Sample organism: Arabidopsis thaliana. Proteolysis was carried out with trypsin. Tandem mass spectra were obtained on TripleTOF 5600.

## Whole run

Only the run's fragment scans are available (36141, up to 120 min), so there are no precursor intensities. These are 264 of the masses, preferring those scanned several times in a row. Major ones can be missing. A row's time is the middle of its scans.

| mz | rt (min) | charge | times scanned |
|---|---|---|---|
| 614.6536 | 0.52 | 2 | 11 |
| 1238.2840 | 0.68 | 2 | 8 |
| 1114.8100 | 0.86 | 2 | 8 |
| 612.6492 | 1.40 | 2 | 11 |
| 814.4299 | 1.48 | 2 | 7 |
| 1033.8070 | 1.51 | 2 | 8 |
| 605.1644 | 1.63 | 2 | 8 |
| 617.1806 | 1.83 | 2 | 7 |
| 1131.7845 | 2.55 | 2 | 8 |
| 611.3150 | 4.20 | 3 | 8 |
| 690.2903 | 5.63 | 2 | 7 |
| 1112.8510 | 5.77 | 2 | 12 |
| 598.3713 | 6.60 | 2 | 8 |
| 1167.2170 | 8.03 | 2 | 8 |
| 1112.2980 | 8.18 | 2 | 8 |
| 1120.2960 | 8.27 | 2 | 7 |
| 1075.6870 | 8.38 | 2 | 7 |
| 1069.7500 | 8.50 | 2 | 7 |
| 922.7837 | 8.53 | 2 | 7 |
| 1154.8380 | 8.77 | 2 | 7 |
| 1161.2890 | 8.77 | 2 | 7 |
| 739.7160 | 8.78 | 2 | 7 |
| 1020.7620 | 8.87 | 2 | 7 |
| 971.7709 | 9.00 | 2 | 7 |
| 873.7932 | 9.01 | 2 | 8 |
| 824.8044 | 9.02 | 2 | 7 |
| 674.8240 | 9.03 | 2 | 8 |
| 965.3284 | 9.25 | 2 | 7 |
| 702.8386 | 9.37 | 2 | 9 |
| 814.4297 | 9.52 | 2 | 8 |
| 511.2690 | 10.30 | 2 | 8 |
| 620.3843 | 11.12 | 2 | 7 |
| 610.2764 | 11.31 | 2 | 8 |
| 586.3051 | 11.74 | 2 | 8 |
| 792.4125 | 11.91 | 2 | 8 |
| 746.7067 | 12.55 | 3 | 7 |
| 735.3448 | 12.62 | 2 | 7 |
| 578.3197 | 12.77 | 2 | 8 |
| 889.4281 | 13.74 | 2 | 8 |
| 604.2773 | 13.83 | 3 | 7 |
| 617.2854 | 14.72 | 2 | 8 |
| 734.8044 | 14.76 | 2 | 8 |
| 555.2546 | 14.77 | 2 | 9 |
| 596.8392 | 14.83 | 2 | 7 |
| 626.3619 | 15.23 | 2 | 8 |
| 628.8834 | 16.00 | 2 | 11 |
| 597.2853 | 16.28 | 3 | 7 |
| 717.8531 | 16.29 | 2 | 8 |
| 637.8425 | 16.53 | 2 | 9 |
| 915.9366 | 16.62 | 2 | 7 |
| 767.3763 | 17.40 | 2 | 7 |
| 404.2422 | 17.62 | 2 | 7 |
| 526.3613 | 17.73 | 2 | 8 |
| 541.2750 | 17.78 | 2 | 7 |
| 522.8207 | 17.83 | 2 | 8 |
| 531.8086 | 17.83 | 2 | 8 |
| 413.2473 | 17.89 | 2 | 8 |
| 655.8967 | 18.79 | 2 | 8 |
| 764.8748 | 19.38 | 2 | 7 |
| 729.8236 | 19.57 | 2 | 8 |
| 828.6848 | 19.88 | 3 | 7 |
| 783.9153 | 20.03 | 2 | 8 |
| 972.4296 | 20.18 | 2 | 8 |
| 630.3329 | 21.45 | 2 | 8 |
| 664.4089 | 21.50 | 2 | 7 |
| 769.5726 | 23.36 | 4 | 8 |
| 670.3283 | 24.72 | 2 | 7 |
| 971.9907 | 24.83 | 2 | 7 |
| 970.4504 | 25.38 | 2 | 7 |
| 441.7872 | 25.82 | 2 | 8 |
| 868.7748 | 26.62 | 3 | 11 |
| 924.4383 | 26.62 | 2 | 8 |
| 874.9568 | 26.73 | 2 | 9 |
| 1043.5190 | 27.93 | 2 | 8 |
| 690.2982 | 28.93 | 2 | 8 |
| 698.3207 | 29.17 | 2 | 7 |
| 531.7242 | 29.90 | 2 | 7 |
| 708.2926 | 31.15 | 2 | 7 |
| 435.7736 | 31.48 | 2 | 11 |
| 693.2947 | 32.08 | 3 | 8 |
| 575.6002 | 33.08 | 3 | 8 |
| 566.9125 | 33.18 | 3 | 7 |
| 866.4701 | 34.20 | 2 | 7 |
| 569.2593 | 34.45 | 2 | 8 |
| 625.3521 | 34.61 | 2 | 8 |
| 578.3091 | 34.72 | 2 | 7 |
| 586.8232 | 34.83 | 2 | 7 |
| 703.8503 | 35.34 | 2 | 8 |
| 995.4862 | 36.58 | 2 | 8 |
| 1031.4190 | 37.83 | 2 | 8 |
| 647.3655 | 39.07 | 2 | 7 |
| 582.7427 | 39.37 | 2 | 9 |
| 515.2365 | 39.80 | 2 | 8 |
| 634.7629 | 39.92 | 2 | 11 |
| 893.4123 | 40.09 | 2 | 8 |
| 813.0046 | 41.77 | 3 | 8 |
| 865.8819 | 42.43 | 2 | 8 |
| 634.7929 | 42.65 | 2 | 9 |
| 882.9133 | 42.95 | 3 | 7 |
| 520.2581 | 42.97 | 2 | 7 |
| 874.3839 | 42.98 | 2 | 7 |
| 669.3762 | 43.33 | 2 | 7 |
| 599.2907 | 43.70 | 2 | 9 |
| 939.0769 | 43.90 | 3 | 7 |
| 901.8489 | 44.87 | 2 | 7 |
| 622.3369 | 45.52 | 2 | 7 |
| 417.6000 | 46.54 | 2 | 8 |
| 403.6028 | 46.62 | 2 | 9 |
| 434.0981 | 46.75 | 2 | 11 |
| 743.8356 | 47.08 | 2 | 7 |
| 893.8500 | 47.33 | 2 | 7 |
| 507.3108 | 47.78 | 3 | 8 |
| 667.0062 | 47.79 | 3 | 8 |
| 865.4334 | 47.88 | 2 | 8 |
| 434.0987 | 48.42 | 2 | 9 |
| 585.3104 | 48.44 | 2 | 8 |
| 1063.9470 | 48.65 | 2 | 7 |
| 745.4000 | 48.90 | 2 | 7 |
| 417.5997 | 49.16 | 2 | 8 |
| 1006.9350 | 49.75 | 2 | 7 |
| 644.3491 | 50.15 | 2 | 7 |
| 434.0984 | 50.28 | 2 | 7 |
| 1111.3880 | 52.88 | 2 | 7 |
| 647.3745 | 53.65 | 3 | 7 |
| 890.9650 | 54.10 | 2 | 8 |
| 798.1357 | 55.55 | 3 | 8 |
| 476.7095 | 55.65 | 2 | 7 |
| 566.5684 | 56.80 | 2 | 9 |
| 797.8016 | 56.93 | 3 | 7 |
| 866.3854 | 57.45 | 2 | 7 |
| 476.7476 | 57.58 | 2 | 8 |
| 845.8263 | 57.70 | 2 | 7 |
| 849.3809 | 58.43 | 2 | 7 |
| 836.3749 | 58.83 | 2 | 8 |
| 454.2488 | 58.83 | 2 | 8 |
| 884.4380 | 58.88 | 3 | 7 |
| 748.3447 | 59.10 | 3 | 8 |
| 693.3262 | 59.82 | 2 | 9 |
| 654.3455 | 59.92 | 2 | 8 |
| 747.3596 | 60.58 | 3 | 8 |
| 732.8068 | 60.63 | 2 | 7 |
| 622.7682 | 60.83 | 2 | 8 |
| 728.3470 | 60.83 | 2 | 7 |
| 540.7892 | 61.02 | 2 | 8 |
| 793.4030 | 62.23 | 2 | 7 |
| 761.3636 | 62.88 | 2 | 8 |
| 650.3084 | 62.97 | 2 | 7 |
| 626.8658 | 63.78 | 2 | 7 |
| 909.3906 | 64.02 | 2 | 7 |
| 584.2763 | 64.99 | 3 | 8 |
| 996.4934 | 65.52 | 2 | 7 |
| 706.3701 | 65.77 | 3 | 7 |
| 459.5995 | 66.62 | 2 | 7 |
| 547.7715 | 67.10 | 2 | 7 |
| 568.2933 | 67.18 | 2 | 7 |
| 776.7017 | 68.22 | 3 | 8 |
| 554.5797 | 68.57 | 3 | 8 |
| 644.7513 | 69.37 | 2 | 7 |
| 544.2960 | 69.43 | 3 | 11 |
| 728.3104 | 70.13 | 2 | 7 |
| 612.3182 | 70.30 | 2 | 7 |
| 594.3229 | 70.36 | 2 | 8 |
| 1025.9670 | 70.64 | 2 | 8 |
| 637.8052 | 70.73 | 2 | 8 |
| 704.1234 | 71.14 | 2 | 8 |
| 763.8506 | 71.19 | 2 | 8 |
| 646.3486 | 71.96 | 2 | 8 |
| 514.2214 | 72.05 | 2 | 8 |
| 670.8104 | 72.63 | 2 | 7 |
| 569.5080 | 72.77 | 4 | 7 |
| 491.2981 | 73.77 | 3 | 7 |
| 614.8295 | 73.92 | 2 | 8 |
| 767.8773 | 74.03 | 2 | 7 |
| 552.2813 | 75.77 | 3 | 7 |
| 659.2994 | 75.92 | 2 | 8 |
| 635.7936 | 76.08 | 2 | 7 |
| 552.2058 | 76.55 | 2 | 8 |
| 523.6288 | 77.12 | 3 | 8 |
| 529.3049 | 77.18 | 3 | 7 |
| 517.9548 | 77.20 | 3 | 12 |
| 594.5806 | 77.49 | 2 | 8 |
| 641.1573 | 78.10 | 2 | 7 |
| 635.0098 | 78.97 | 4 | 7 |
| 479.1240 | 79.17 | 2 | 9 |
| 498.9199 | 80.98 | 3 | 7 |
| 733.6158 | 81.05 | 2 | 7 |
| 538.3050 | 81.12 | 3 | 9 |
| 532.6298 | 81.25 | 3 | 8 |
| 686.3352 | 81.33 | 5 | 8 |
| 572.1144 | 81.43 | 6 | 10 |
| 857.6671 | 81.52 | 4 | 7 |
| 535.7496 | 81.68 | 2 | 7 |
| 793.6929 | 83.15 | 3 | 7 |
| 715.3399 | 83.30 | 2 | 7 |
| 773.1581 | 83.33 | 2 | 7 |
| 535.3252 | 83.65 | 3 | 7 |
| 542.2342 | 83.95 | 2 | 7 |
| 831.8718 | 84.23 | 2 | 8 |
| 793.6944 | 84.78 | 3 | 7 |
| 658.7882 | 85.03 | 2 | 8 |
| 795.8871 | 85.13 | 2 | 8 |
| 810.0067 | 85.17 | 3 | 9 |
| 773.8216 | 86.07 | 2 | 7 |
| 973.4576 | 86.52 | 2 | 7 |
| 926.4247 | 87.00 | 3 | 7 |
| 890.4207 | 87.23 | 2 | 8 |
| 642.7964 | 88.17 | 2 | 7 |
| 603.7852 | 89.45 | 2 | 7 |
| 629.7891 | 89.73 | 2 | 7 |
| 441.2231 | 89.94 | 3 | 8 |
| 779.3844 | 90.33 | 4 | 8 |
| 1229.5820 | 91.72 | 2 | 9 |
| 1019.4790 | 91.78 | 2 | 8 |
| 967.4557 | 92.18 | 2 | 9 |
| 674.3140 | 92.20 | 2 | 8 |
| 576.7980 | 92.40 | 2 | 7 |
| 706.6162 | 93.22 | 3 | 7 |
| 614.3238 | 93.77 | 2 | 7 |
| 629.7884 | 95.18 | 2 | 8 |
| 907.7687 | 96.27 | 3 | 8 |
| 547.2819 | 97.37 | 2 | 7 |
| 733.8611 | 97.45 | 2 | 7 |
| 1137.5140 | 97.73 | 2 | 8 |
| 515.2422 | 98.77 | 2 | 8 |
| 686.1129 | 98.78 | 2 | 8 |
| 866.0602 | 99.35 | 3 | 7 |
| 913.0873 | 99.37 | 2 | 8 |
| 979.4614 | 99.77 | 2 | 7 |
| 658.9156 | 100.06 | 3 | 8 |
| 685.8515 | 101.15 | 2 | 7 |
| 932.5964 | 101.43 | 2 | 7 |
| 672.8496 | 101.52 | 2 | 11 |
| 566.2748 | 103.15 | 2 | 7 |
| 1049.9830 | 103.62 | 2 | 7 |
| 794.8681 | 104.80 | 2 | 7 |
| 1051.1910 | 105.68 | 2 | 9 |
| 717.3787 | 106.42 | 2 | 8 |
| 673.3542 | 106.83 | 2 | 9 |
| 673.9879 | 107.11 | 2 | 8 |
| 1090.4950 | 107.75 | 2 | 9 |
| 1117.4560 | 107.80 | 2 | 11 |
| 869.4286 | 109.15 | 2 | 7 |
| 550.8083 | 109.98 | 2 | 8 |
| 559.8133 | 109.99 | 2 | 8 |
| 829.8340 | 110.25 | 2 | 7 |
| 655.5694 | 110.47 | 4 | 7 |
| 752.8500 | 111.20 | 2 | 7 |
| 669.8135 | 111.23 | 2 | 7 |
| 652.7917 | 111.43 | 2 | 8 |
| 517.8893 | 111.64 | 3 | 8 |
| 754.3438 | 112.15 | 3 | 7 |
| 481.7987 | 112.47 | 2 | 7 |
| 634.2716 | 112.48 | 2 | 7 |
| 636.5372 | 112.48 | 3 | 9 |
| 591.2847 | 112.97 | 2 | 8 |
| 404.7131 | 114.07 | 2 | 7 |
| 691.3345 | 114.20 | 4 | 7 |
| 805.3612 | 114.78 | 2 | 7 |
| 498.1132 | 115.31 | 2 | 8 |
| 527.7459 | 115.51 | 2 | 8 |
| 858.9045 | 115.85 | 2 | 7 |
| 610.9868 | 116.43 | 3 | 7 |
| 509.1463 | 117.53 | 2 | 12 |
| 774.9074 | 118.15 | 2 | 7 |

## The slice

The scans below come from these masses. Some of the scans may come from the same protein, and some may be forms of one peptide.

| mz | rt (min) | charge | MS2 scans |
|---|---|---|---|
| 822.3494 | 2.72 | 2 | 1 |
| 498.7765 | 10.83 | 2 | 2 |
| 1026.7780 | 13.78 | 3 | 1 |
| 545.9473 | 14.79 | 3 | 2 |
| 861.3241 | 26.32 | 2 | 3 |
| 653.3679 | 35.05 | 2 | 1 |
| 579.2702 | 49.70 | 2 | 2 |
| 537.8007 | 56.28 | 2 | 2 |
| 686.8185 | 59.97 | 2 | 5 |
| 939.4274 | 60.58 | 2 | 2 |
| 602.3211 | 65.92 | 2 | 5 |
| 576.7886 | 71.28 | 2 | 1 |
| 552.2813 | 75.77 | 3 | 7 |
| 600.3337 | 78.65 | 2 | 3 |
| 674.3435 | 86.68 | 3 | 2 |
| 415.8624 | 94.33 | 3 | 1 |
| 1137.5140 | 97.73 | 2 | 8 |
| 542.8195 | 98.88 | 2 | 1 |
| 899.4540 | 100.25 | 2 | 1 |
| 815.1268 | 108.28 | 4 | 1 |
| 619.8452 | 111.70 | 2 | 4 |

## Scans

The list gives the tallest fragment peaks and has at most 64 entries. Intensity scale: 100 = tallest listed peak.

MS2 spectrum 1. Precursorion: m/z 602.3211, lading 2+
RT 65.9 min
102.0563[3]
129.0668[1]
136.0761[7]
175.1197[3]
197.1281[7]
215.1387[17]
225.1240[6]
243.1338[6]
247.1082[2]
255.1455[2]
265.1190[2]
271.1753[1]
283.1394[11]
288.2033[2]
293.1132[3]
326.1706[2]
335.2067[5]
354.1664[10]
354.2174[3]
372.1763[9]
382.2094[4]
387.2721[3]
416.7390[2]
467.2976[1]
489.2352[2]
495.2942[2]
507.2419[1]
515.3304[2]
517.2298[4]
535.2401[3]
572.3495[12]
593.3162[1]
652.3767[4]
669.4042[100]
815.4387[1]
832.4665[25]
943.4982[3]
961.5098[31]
Candidates, best first:
1) EIEYPGQVLR	confident, 99%
From: Oxygen-evolving enhancer protein 2-1, chloroplastic (PSBP1, Q42029)
Fragment ions:
669.40  y6
961.51  y8
832.47  y7
215.14  a2
572.35  y5
283.14  internal PGQ
354.17  b3-H2O
372.18  b3
136.08  Y immonium
243.13  b2
225.12  b2-H2O
335.21  y6++
517.23  b4-H2O
652.38  y6-NH3
382.21  internal PGQV
293.11  internal EY
943.50  y8-H2O
102.06  a1
175.12  y1
535.24  b4
387.27  y3
265.12  internal EY-CO
416.74  y7++
515.33  y4
288.20  y2
495.29  internal PGQVL
507.24  a4
271.18  y2-NH3
815.44  y7-NH3
593.32  precursor-H2O++

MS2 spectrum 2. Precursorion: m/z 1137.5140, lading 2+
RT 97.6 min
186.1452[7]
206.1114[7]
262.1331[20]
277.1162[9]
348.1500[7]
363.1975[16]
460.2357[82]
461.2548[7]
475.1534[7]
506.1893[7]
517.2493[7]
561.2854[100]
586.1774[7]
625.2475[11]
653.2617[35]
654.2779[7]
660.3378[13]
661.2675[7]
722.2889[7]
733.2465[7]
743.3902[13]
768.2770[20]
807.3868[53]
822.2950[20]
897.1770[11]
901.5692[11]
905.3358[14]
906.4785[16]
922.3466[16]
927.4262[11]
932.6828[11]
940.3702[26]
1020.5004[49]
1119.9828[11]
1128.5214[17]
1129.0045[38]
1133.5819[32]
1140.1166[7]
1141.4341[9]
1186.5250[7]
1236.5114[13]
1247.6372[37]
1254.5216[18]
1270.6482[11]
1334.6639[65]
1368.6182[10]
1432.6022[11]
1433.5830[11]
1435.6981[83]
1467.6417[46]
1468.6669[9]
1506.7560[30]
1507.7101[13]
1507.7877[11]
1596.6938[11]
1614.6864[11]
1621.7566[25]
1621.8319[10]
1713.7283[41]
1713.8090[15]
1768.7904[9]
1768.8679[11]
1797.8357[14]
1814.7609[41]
Candidates, best first:
1) FEDNFDATSNLNVM(+15.99)VTPTDK	confident, 99%
From: Oxygen-evolving enhancer protein 2-1, chloroplastic (PSBP1, Q42029)
Fragment ions:
561.29  y5
1435.70  y13
460.24  y4
1334.66  y12
807.39  y7
1020.50  y9
1467.64  b13
1814.76  b16
1713.73  b15
1129.00  precursor-NH3++
1247.64  y11
653.26  b5
1133.58  y10
1506.76  y14
940.37  b8
1621.76  y15
822.30  b7-NH3
768.28  b6
1254.52  b11
1128.52  precursor-H2O++
922.35  b8-H2O
743.39  y7-CH4SO
1236.51  b11-H2O
1596.69  b14-H2O
1614.69  b14
1768.87  y16
277.12  b2
1141.43  b10
506.19  b4

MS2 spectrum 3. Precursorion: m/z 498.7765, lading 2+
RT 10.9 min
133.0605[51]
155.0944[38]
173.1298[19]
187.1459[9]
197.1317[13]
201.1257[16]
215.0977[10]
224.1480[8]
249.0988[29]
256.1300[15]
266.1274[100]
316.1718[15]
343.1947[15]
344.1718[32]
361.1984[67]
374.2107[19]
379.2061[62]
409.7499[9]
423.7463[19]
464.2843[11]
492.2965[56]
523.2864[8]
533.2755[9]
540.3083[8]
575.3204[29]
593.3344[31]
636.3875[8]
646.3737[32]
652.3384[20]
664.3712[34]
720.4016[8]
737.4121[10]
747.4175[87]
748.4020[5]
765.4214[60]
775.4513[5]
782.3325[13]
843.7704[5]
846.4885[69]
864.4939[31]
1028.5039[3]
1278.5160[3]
Candidates, best first:
1) HQLITATVN	confident, 99%
From: Oxygen-evolving enhancer protein 2-1, chloroplastic (PSBP1, Q42029) (or a close relative)
Fragment ions:
266.13  b2
747.42  b7-H2O
846.49  b8-H2O
361.20  b3-H2O
379.21  b3
765.42  b7
492.30  b4
133.06  y1
664.37  b6
646.37  b6-H2O
864.49  b8
593.33  b5
249.10  b2-NH3
575.32  b5-H2O
374.21  b7-H2O++
423.75  b8-H2O++
748.40  b7-NH3

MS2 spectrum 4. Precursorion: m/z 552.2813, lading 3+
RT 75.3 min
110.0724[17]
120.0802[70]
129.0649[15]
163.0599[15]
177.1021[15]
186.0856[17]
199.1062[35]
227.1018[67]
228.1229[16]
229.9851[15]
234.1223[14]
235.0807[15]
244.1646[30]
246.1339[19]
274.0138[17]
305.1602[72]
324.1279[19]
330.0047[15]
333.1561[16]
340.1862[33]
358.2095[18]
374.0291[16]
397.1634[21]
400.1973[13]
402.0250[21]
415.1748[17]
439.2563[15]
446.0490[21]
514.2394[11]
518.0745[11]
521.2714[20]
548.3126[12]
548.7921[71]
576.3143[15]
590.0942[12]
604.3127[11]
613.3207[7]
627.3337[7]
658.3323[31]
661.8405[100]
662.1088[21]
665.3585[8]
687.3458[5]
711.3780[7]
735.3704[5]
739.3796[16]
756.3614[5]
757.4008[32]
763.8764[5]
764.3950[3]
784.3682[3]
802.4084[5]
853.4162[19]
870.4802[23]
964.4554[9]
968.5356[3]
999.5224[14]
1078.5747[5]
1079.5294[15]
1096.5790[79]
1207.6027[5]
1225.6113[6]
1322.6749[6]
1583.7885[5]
Candidates, best first:
1) AGGFPEPEIVHYNPK	confident, 99%
From: Chloroplast stem-loop binding protein of 41 kDa b, chloroplastic (CSP41B, Q9SA52)
Fragment ions:
661.84  y11++
1096.58  y9
305.16  a4
548.79  y9++
120.08  F immonium
227.10  internal PE
199.11  internal PE-CO
340.19  internal PEI
757.40  y6
658.33  y5
244.16  y2
870.48  y7
521.27  y4
358.21  y3
110.07  H immonium
186.09  b3
415.17  internal HYN
333.16  b4
739.38  internal PEIVHY
576.31  internal PEIVH
129.06  b2
439.26  internal PEIV
999.52  y8
400.20  internal VHY
514.24  internal VHYN
604.31  y10-H2O++
613.32  y10++
1322.67  y11
1225.61  y10
1207.60  y10-H2O
763.88  y13++
1583.79  y14
735.37  y12++
1078.57  y9-H2O

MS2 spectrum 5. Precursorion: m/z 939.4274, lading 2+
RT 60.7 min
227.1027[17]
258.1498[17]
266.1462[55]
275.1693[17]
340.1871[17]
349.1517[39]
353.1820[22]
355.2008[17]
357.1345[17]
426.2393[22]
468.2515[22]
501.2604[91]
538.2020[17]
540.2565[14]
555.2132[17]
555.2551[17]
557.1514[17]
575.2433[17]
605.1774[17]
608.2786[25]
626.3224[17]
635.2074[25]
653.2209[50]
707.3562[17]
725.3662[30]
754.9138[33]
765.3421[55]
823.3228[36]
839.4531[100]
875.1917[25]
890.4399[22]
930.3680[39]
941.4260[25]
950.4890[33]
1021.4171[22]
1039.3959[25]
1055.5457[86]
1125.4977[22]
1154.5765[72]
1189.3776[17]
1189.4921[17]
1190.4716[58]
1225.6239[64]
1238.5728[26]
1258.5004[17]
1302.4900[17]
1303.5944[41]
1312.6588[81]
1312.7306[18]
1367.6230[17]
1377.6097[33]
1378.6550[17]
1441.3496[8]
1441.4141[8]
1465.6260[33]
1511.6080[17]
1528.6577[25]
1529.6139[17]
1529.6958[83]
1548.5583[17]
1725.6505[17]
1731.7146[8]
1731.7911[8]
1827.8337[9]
Candidates, best first:
1) SDS(+79.97)PVSAVSEPQLPEQK	likely, 70%
2) S(+79.97)DSPVSAVSEPQLPEQK	unlikely, 30%
From: GBF-interacting protein 1 N-terminal domain-containing protein (Q9LVK1)
Fragment ions, taking the likeliest candidate:
839.45  y7
501.26  y4
1055.55  y9
1312.66  y12
1225.62  y11
653.22  b6
823.32  b8
754.91  y14++
950.49  y8-H2O
1377.61  b13
1039.40  b10
635.21  b6-H2O
941.43  b10-H3PO4
890.44  precursor-H3PO4++
258.15  y2-NH3
275.17  y2
340.19  internal LPE
1731.71  b16

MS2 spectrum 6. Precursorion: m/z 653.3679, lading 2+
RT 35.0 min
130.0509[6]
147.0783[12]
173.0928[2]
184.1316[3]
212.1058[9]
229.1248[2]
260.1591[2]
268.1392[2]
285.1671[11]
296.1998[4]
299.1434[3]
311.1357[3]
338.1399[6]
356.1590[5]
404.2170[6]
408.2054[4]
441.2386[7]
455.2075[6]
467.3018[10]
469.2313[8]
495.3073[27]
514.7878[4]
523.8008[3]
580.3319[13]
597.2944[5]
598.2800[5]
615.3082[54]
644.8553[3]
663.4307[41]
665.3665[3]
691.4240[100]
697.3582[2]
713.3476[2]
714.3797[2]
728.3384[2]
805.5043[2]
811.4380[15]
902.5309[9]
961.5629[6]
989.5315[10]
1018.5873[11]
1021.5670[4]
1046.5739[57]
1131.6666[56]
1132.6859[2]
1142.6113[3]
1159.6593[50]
Candidates, best first:
1) AGRPIPVPNSGIQ	confident, 99%
From: Chloroplast stem-loop binding protein of 41 kDa b, chloroplastic (CSP41B, Q9SA52)
Fragment ions:
691.42  b7
1046.57  b11
1131.67  a12
615.31  y6
1159.66  b12
663.43  a7
495.31  b5
811.44  y8
580.33  b12++
147.08  y1
1018.59  a11
285.17  b3
902.53  b9
130.05  y1-NH3
404.22  y4
356.16  internal PNSG
597.29  y6-H2O
598.28  y6-NH3
1021.57  y10
514.79  b11-H2O++
523.80  b11++
644.86  precursor-NH3++
1142.61  b12-NH3
260.16  y2
268.14  b3-NH3
697.36  y7-NH3
714.38  y7

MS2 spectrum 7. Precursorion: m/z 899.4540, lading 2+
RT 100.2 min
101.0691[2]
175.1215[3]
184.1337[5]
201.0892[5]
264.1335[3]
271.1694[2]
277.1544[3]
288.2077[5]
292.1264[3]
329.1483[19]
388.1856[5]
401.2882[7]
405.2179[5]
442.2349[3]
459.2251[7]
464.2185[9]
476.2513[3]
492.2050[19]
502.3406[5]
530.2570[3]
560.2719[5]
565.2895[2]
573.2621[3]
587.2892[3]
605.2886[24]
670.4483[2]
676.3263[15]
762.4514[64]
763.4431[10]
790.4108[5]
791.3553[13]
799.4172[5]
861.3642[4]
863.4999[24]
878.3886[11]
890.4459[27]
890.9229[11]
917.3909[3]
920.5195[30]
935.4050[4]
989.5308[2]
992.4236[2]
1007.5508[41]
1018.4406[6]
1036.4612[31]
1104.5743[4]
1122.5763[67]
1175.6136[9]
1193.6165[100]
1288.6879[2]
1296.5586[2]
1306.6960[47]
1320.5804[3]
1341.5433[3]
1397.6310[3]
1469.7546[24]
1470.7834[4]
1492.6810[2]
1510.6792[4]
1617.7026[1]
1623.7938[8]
Candidates, best first:
1) AEQYLADSGTPYTIIR	confident, 99%
From: Uncharacterized protein At5g02240 (At5g02240, Q94EG6)
Fragment ions:
1193.62  y11
1122.58  y10
762.45  y6
1306.70  y12
1007.55  y9
1036.46  b10
920.52  y8
890.45  precursor-H2O++
605.29  b5
1469.75  y13
863.50  y7
492.21  b4
329.15  b3
676.33  b6
791.36  b7
878.39  b8
1175.61  y11-H2O
1623.79  b15
401.29  y3
1018.44  b10-H2O
201.09  b2
288.21  y2
502.34  y4
790.41  y14-H2O++
799.42  y14++
1510.68  b14
861.36  b8-NH3
935.41  b9
1104.57  y10-H2O
917.39  b9-H2O
175.12  y1
277.15  internal YL
476.25  internal QYLA
587.29  b5-H2O
1397.63  b13
989.53  y9-H2O
1288.69  y12-H2O
1296.56  b12
1492.68  b14-H2O

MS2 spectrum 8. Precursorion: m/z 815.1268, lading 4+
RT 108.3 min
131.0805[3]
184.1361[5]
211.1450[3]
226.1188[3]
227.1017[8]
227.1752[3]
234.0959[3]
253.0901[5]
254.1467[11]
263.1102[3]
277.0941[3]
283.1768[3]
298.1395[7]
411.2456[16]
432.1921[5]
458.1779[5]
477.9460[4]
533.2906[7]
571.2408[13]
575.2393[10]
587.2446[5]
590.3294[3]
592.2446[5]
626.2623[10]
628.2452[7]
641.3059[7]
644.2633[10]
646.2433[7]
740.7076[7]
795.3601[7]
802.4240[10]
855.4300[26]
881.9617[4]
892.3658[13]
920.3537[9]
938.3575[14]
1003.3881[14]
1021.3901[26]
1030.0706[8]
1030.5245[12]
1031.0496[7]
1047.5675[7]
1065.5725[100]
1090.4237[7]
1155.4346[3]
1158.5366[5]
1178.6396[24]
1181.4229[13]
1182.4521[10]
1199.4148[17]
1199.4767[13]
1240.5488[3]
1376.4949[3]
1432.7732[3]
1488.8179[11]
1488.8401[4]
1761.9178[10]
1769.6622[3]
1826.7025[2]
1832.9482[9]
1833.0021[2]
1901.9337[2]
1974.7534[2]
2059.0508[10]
Candidates, best first:
1) ESDRSS(+79.97)PVTC(+57.02)PEASADGPGVLPITIDDHVR	probable, 85%
From: GBF-interacting protein 1 N-terminal domain-containing protein (Q9LVK1)
Fragment ions:
1065.57  y9
855.43  y7
1021.39  b9-H2O
1178.64  y10
411.25  y3
938.36  b8
1181.42  b10-H2O
1488.82  y14
644.26  b6-H3PO4
2059.05  y20
802.42  y15++
1761.92  y17
575.24  b5
920.35  b8-H2O
1832.95  y18
227.10  internal PE
298.14  internal PEA
1047.57  y9-H2O
533.29  y9++
641.31  y5
477.95  y13+++
211.15  internal LP
1769.66  b16
1826.70  b17

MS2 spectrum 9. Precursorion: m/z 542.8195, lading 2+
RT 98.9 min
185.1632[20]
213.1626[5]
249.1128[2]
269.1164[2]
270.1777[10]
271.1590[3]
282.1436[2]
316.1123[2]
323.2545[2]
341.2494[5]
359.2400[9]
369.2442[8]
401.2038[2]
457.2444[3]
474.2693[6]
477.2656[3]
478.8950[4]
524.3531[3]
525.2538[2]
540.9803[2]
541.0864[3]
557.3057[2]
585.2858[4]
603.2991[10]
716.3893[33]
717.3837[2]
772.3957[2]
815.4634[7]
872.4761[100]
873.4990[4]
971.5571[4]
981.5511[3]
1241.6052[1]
Candidates, best first:
1) LVGVLEDAIR	confident, 99%
From: Chaperonin 60 subunit beta 1, chloroplastic (CPN60B1, P21240) (or a close relative)
Fragment ions:
872.48  y8
716.39  y6
185.16  a2
603.30  y5
270.18  b3
359.24  y3
369.24  b4
815.46  y7
474.27  y4
213.16  b2
971.56  y9
457.24  y4-NH3
477.27  y9-H2O++
316.11  internal EDA

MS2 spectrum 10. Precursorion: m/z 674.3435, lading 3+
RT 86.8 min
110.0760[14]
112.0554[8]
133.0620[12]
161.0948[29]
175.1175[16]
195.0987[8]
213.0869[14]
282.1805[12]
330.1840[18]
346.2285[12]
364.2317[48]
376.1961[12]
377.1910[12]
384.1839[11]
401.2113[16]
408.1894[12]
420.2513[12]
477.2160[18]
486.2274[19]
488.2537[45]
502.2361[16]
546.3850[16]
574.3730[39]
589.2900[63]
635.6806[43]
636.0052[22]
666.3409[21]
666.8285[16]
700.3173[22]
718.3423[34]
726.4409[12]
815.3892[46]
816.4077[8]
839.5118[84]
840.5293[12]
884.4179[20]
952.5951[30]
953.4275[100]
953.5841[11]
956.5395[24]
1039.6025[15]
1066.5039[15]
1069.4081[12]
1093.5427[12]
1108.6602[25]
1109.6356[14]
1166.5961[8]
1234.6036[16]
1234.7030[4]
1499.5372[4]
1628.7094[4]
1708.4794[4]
Candidates, best first:
1) LIHPLPPALSS(+79.97)PETSPER	probable, 90%
2) LIHPLPPALS(+79.97)SPETSPER	unlikely, 5%
From: Serine/threonine-protein phosphatase BSL2 (BSL2, Q9SJF0)
Fragment ions, taking the likeliest candidate:
839.51  b8
589.29  y5
364.23  b3
815.39  y7
488.25  y4
574.37  b5
718.34  y6
952.60  b9
1108.66  b11-H3PO4
700.32  y6-H2O
884.42  y8-H3PO4
486.23  y9-H3PO4++
175.12  y1
401.21  y3
282.18  internal PAL
346.23  b3-H2O
1069.41  y9
384.18  y3-NH3

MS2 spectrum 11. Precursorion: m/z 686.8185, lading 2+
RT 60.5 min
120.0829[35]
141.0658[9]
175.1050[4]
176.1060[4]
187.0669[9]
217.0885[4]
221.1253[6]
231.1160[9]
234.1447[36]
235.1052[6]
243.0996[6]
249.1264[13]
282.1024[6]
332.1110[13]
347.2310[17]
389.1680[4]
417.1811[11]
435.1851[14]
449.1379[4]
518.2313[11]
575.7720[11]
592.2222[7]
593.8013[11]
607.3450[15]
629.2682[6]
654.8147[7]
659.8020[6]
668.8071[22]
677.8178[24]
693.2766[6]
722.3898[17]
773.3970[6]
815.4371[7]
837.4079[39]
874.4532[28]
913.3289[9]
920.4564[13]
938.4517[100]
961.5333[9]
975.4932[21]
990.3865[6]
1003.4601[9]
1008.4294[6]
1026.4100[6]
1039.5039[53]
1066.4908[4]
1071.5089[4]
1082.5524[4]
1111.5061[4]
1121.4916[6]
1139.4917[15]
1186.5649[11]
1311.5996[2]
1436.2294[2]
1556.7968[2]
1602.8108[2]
Candidates, best first:
1) ADFTTDDM(+15.99)ILSK	confident, 99%
From: Chloroplast stem-loop binding protein of 41 kDa b, chloroplastic (CSP41B, Q9SA52)
Fragment ions:
938.45  y8
1039.50  y9
837.41  y7
234.14  y2
120.08  F immonium
874.45  y8-CH4SO
677.82  precursor-H2O++
347.23  y3
607.35  y5
1139.49  b10
435.19  b4
332.11  internal TDD
920.46  y8-H2O
417.18  b4-H2O
518.23  b5-H2O
1186.56  y10
913.33  b8
1026.41  b9
1121.49  b10-H2O
1111.51  a10

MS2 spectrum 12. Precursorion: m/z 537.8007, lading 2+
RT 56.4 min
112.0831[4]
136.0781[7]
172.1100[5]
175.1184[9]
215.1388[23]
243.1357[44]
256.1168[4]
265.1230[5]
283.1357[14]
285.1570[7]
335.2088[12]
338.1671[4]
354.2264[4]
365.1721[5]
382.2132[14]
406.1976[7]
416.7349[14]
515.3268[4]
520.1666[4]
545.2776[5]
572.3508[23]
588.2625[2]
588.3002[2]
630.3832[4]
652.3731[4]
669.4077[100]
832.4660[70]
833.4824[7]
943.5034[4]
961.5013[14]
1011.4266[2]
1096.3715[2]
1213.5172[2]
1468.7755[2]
Relative to scan 1, this peptide measures about 129.04 Da lighter. Recurring here: scan 1's y1, y4, y5, y6, y6++, y7, y7++ and y8. Moved by the same mass: scan 1's b3 to 243.14 (b2 here), b4 to 406.20 (b3 here).
Candidates, best first:
1) IEYPGQVLR	confident, 99%
From: Oxygen-evolving enhancer protein 2-1, chloroplastic (PSBP1, Q42029)
Fragment ions:
669.41  y6
832.47  y7
243.14  b2
215.14  a2
572.35  y5
416.73  y7++
961.50  y8
335.21  y6++
175.12  y1
136.08  Y immonium
285.16  internal GQV
406.20  b3
515.33  y4
652.37  y6-NH3
943.50  y8-H2O

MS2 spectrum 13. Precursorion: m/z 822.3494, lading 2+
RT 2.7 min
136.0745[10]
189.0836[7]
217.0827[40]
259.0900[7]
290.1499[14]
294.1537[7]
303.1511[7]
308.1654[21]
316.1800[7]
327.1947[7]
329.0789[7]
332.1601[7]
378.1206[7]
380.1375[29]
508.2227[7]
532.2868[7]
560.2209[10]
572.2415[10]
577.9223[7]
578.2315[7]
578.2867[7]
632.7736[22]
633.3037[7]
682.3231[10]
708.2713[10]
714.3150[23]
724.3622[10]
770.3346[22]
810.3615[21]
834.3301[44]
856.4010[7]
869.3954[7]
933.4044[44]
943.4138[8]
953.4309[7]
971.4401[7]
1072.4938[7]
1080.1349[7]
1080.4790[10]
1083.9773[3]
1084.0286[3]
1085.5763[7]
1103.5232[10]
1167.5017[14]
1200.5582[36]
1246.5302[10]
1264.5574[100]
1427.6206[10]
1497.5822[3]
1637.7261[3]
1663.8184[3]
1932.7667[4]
Candidates, best first:
1) SEYPSFVFDDYM(+15.99)K	confident, 99%
From: 1-aminocyclopropane-1-carboxylate oxidase 2 (ACO2, Q41931)
Fragment ions:
1264.56  y10
933.40  y7
834.33  y6
217.08  b2
1200.56  y10-CH4SO
714.32  y11++
632.77  y10++
770.33  y12-NH3++
810.36  b7
1167.50  y9
136.07  Y immonium
572.24  y4
1080.48  y8
1246.53  y10-H2O
1427.62  y11
189.08  a2
294.15  y2
332.16  internal PSF
1497.58  b12

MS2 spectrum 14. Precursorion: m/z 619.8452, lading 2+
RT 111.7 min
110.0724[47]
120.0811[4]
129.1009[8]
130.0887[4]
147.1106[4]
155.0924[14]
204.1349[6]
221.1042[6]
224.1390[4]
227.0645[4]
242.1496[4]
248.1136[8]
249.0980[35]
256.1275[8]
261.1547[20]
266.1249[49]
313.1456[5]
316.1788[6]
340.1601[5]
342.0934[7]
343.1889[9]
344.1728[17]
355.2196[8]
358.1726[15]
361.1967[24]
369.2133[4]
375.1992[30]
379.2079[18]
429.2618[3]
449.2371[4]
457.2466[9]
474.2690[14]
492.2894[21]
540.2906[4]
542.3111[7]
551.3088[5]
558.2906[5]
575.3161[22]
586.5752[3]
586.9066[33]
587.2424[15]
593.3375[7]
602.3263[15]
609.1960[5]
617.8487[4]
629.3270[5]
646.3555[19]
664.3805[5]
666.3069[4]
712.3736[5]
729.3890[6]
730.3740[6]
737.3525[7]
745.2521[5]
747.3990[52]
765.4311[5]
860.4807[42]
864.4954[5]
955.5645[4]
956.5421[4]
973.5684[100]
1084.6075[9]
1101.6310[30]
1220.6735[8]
Against scan 3, this peptide measures about 242.14 Da heavier. Recurring here: that scan's b2, b3, b4, b5, b6, b7 and b8. Shifted by that mass: scan 3's y1 to 375.20 (y4 here).
Candidates, best first:
1) HQLITATVNGGK	confident, 99%
From: Oxygen-evolving enhancer protein 2-1, chloroplastic (PSBP1, Q42029) (or a close relative)
Fragment ions:
973.57  y10
747.40  y8
266.12  b2
110.07  H immonium
860.48  y9
249.10  b2-NH3
375.20  y4
1101.63  y11
361.20  b3-H2O
575.32  y6
492.29  b4
261.15  y3
646.36  y7
379.21  b3
358.17  y4-NH3
474.27  y5
457.25  y5-NH3
1084.61  y11-NH3
129.10  y1-H2O
248.11  b2-H2O
542.31  y11-H2O++
593.34  b5
730.37  y8-NH3
204.13  y2
729.39  y8-H2O
864.50  b8
664.38  b6
551.31  y11++
558.29  y6-NH3
765.43  b7
629.33  y7-NH3
955.56  y10-H2O
130.09  y1-NH3
147.11  y1
956.54  y10-NH3
242.15  internal QL

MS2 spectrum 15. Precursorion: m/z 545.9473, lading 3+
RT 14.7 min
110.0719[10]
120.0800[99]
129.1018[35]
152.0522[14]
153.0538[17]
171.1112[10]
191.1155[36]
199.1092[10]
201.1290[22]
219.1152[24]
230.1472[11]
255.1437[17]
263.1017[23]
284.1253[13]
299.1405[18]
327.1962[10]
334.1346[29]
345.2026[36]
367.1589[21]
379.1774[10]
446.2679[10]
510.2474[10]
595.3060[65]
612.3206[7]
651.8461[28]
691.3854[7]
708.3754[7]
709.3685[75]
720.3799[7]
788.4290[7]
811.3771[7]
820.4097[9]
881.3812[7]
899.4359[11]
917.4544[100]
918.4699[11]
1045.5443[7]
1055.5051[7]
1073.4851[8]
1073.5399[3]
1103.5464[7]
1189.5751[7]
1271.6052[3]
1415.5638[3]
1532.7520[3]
Candidates, best first:
1) AFDLGSKPEGTSTPTK	confident, 99%
From: Uncharacterized protein At5g02240 (At5g02240, Q94EG6)
Fragment ions:
917.45  y9
120.08  F immonium
709.37  y14++
595.31  y12++
191.12  a2
129.10  y1-H2O
334.13  b3
651.85  y13++
219.12  b2
263.10  internal FD
284.13  internal PEG
899.44  y9-H2O
230.15  y2-H2O
199.11  internal TP
327.20  y3-H2O
446.27  y4
820.41  y8
1045.54  y10
1103.55  b11

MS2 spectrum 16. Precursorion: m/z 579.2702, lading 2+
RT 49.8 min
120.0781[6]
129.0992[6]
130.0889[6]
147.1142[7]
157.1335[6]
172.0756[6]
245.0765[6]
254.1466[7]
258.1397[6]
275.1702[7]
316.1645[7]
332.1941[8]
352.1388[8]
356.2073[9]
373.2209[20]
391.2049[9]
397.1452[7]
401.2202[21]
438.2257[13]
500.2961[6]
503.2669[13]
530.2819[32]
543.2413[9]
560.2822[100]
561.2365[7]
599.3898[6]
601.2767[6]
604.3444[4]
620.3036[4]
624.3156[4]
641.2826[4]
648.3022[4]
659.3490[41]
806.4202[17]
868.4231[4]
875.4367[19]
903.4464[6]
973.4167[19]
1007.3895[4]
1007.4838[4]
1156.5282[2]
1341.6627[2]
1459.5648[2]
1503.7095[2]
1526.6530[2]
Candidates, best first:
1) ALS(+79.97)FVGGNGGAK	confident, 99%
From: Transducin/WD40 repeat-like superfamily protein (At2g37160, F4IQ10)
Fragment ions:
560.28  y7
659.35  y8
530.28  precursor-H3PO4++
401.22  b4-H3PO4
875.44  y10-H3PO4
973.42  y10
806.42  y9
503.27  y6
438.23  y10-H3PO4++
332.19  y4
147.11  y1
275.17  y3
500.30  b5-H3PO4
157.13  a2

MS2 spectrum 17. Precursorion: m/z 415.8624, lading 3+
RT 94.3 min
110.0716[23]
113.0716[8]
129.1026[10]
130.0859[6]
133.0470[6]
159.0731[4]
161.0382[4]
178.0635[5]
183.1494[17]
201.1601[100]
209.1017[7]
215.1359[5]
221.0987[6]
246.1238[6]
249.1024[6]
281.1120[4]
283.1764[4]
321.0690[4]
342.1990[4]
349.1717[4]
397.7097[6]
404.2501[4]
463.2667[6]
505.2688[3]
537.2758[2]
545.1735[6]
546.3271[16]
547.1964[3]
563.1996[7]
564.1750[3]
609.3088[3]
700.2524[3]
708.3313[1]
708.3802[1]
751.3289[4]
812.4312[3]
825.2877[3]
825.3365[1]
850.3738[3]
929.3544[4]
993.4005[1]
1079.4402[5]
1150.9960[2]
Candidates, best first:
1) C(+57.02)C(+57.02)LEHAASVAK	confident, 99%
From: Chaperonin 60 subunit beta 1, chloroplastic (CPN60B1, P21240) (or a close relative)
Fragment ions:
110.07  H immonium
546.33  y6
129.10  y1-H2O
563.20  b4
130.09  y1-NH3
397.71  y8-H2O++
463.27  y9++
342.20  y7++
404.25  y4
929.35  b8
321.07  b2
700.25  b5
812.43  y8

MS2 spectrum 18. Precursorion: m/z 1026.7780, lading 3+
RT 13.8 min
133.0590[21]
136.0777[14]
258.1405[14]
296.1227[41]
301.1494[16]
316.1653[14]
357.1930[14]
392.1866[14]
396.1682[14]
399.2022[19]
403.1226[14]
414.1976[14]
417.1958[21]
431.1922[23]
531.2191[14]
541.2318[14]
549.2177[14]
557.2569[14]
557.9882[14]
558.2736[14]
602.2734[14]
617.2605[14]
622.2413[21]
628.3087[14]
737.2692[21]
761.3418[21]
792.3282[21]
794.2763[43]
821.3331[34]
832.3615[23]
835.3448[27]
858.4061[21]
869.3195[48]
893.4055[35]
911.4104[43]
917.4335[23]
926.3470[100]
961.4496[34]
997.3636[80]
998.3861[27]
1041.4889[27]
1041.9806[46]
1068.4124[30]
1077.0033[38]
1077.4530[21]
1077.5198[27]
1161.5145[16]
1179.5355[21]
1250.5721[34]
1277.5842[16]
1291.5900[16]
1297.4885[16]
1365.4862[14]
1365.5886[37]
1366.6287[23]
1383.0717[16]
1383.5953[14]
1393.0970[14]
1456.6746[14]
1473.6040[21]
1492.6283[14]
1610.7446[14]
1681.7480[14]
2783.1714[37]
Candidates, best first:
1) FENSAGSGATTGVADPFATSAAAAGDDDDLYN	probable, 90%
From: Cell division control protein 48 homolog A (CDC48A, P54609)
Fragment ions:
926.35  y8
997.36  y9
869.32  y7
296.12  y2
1365.59  b15
2783.17  b30
1250.57  b14
821.33  b9
1068.41  y10
431.19  internal ADPF
133.06  y1
622.24  y5-NH3
737.27  y6-NH3
1179.54  b13
301.15  internal SAAA
1161.51  b13-H2O
136.08  Y immonium
316.17  internal PFA
392.19  y3-NH3
531.22  b5-H2O

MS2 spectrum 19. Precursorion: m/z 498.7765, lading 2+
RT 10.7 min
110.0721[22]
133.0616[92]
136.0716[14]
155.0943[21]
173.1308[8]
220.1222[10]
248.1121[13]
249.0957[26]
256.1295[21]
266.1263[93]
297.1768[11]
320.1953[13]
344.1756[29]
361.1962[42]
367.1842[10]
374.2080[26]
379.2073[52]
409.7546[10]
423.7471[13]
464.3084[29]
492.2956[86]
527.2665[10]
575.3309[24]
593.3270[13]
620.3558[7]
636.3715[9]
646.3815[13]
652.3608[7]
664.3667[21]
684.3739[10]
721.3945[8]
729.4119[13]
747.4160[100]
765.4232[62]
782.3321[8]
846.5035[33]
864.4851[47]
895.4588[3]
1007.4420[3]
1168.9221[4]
Same precursor as scan 3 and at about the same time. The peaks in common include scan 3's b2, b3, b4, b6, b7, b8 and y1.
Candidates, best first:
1) HQLITATVN	confident, 99%
From: Oxygen-evolving enhancer protein 2-1, chloroplastic (PSBP1, Q42029) (or a close relative)
Fragment ions:
747.42  b7-H2O
266.13  b2
133.06  y1
492.30  b4
765.42  b7
379.21  b3
864.49  b8
361.20  b3-H2O
249.10  b2-NH3
374.21  b7-H2O++
575.33  b5-H2O
110.07  H immonium
664.37  b6
248.11  b2-H2O
423.75  b8-H2O++
297.18  b5++

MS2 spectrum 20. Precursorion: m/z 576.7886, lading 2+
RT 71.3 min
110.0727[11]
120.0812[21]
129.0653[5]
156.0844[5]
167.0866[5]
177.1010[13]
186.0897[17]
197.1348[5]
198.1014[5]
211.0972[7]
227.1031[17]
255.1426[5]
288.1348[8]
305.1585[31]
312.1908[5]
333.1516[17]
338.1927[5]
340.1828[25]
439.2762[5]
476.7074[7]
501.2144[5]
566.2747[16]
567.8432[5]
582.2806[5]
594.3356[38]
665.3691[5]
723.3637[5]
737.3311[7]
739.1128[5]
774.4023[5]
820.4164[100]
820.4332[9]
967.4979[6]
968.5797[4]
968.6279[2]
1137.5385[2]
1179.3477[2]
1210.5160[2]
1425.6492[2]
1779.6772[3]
Compared with scan 4, the neutral mass is about 502.26 Da lighter. Shared peaks include that scan's b2, b3 and b4. Shifted by that mass: that scan's y6 to 255.14 (y2 here), y10 to 723.36 (y6 here), y11 to 820.42 (y7 here).
Candidates, best first:
1) AGGFPEPEIVH	confident, 99%
From: Chloroplast stem-loop binding protein of 41 kDa b, chloroplastic (CSP41B, Q9SA52)
Fragment ions:
820.42  y7
594.34  y5
305.16  a4
340.18  internal PEI
120.08  F immonium
227.10  internal PE
186.09  b3
333.15  b4
110.07  H immonium
967.50  y8
129.07  b2
255.14  y2
723.36  y6

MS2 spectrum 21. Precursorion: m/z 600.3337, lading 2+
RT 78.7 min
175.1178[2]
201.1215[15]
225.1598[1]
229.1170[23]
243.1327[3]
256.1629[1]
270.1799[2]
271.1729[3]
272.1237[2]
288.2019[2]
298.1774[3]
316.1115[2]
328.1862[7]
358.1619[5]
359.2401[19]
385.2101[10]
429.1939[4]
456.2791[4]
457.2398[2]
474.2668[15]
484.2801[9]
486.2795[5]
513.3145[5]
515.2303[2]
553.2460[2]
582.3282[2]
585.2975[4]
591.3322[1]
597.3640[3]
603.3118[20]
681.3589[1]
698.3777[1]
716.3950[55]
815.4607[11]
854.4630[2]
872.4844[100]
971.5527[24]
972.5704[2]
Against scan 9, the neutral mass is about 115.03 Da heavier. Shared peaks include scan 9's y3, y4, y5, y6, y7, y8 and y9. Shifted by that mass: scan 9's b2 to 328.19 (b3 here), b3 to 385.21 (b4 here), b4 to 484.28 (b5 here).
Candidates, best first:
1) DLVGVLEDAIR	confident, 99%
From: Chaperonin 60 subunit beta 1, chloroplastic (CPN60B1, P21240) (or a close relative)
Fragment ions:
872.48  y8
716.40  y6
971.55  y9
229.12  b2
603.31  y5
359.24  y3
201.12  a2
474.27  y4
815.46  y7
385.21  b4
484.28  b5
328.19  b3
358.16  internal LED
486.28  y9++
585.30  y5-H2O
456.28  a5
243.13  internal LE
597.36  b6
271.17  y2-NH3
316.11  internal EDA
175.12  y1
457.24  y4-NH3
288.20  y2
270.18  internal LVG
854.46  y8-H2O
591.33  precursor-H2O++
698.38  y6-H2O

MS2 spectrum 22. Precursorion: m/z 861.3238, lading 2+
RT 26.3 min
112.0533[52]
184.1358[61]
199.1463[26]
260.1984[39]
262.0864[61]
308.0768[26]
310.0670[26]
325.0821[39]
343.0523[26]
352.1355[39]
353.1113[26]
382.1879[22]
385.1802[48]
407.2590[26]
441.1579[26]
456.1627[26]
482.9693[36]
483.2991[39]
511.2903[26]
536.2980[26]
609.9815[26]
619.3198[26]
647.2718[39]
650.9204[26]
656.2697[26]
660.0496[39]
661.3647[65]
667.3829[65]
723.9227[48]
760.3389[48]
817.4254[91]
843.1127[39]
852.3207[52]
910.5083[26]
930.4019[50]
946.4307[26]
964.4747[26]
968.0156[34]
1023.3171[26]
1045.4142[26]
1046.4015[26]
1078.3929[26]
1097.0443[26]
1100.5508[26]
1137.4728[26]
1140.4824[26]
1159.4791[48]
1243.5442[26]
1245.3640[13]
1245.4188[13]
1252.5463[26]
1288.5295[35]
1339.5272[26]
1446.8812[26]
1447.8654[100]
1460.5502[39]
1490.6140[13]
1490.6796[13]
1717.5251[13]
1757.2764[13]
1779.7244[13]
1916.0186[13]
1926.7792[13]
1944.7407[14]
Candidates, best first:
1) M(+15.99)NGDENDSC(+57.02)M(+15.99)EFLK	confident, 99%
From: Thioredoxin-like protein CDSP32, chloroplastic (CDSP32, Q9SGS4)
Fragment ions:
262.09  b2
852.32  precursor-H2O++
930.40  y7
1159.48  y9
260.20  y2
1460.55  y12
1288.53  y10
407.26  y3
536.30  y4
1045.41  y8

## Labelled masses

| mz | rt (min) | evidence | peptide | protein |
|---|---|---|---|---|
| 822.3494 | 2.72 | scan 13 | SEYPSFVFDDYM(+15.99)K | ACO2 |
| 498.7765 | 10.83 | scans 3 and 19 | HQLITATVN | PSBP1 (or a close relative) |
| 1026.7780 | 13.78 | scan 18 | FENSAGSGATTGVADPFATSAAAAGDDDDLYN | CDC48A |
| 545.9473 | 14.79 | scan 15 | AFDLGSKPEGTSTPTK | At5g02240 |
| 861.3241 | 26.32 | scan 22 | M(+15.99)NGDENDSC(+57.02)M(+15.99)EFLK | CDSP32 |
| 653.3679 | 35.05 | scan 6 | AGRPIPVPNSGIQ | CSP41B |
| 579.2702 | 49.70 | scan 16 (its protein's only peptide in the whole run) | ALS(+79.97)FVGGNGGAK | Transducin/WD40 repeat-like superfamily protein (F4IQ10) (rests on one peptide) |
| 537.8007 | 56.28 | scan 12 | IEYPGQVLR | PSBP1 |
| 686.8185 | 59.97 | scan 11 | ADFTTDDM(+15.99)ILSK | CSP41B |
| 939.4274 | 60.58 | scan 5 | SDS(+79.97)PVSAVSEPQLPEQK (site uncertain) | GBF-interacting protein 1 N-terminal domain-containing protein (Q9LVK1) |
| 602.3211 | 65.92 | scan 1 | EIEYPGQVLR | PSBP1 |
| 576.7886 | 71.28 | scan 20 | AGGFPEPEIVH | CSP41B |
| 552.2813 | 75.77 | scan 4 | AGGFPEPEIVHYNPK | CSP41B |
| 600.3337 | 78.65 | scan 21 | DLVGVLEDAIR | CPN60B1 (or a close relative) |
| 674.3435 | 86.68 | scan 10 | LIHPLPPALSS(+79.97)PETSPER (site uncertain) | BSL2 |
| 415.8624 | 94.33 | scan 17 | C(+57.02)C(+57.02)LEHAASVAK | CPN60B1 (or a close relative) |
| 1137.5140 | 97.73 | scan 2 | FEDNFDATSNLNVM(+15.99)VTPTDK | PSBP1 |
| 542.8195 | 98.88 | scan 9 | LVGVLEDAIR | CPN60B1 (or a close relative) |
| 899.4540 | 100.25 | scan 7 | AEQYLADSGTPYTIIR | At5g02240 |
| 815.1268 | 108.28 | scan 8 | ESDRSS(+79.97)PVTC(+57.02)PEASADGPGVLPITIDDHVR | GBF-interacting protein 1 N-terminal domain-containing protein (Q9LVK1) |
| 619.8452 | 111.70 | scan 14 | HQLITATVNGGK | PSBP1 (or a close relative) |

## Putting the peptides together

- Scans 1, 2, 3, 12, 14 and 19: 5 peptides of Oxygen-evolving enhancer protein 2-1, chloroplastic (PSBP1, Q42029). These scans cover residues 116-145 and 221-232 of its 263 residues. 2 of the peptides could also come from a close relative.
- Scans 4, 6, 11 and 20: 4 peptides of Chloroplast stem-loop binding protein of 41 kDa b, chloroplastic (CSP41B, Q9SA52). These scans cover residues 231-243, 291-305 and 362-373 of its 378 residues.
- Scans 5 and 8: 2 peptides of GBF-interacting protein 1 N-terminal domain-containing protein (Q9LVK1). These scans cover residues 461-490 and 494-510 of its 870 residues.
- Scans 7 and 15: 2 peptides of Uncharacterized protein At5g02240 (At5g02240, Q94EG6). These scans cover residues 158-173 and 225-240 of its 253 residues.
- Scans 9, 17 and 21: 3 peptides of Chaperonin 60 subunit beta 1, chloroplastic (CPN60B1, P21240). These scans cover residues 286-296 and 559-569 of its 600 residues. Each could also come from a close relative.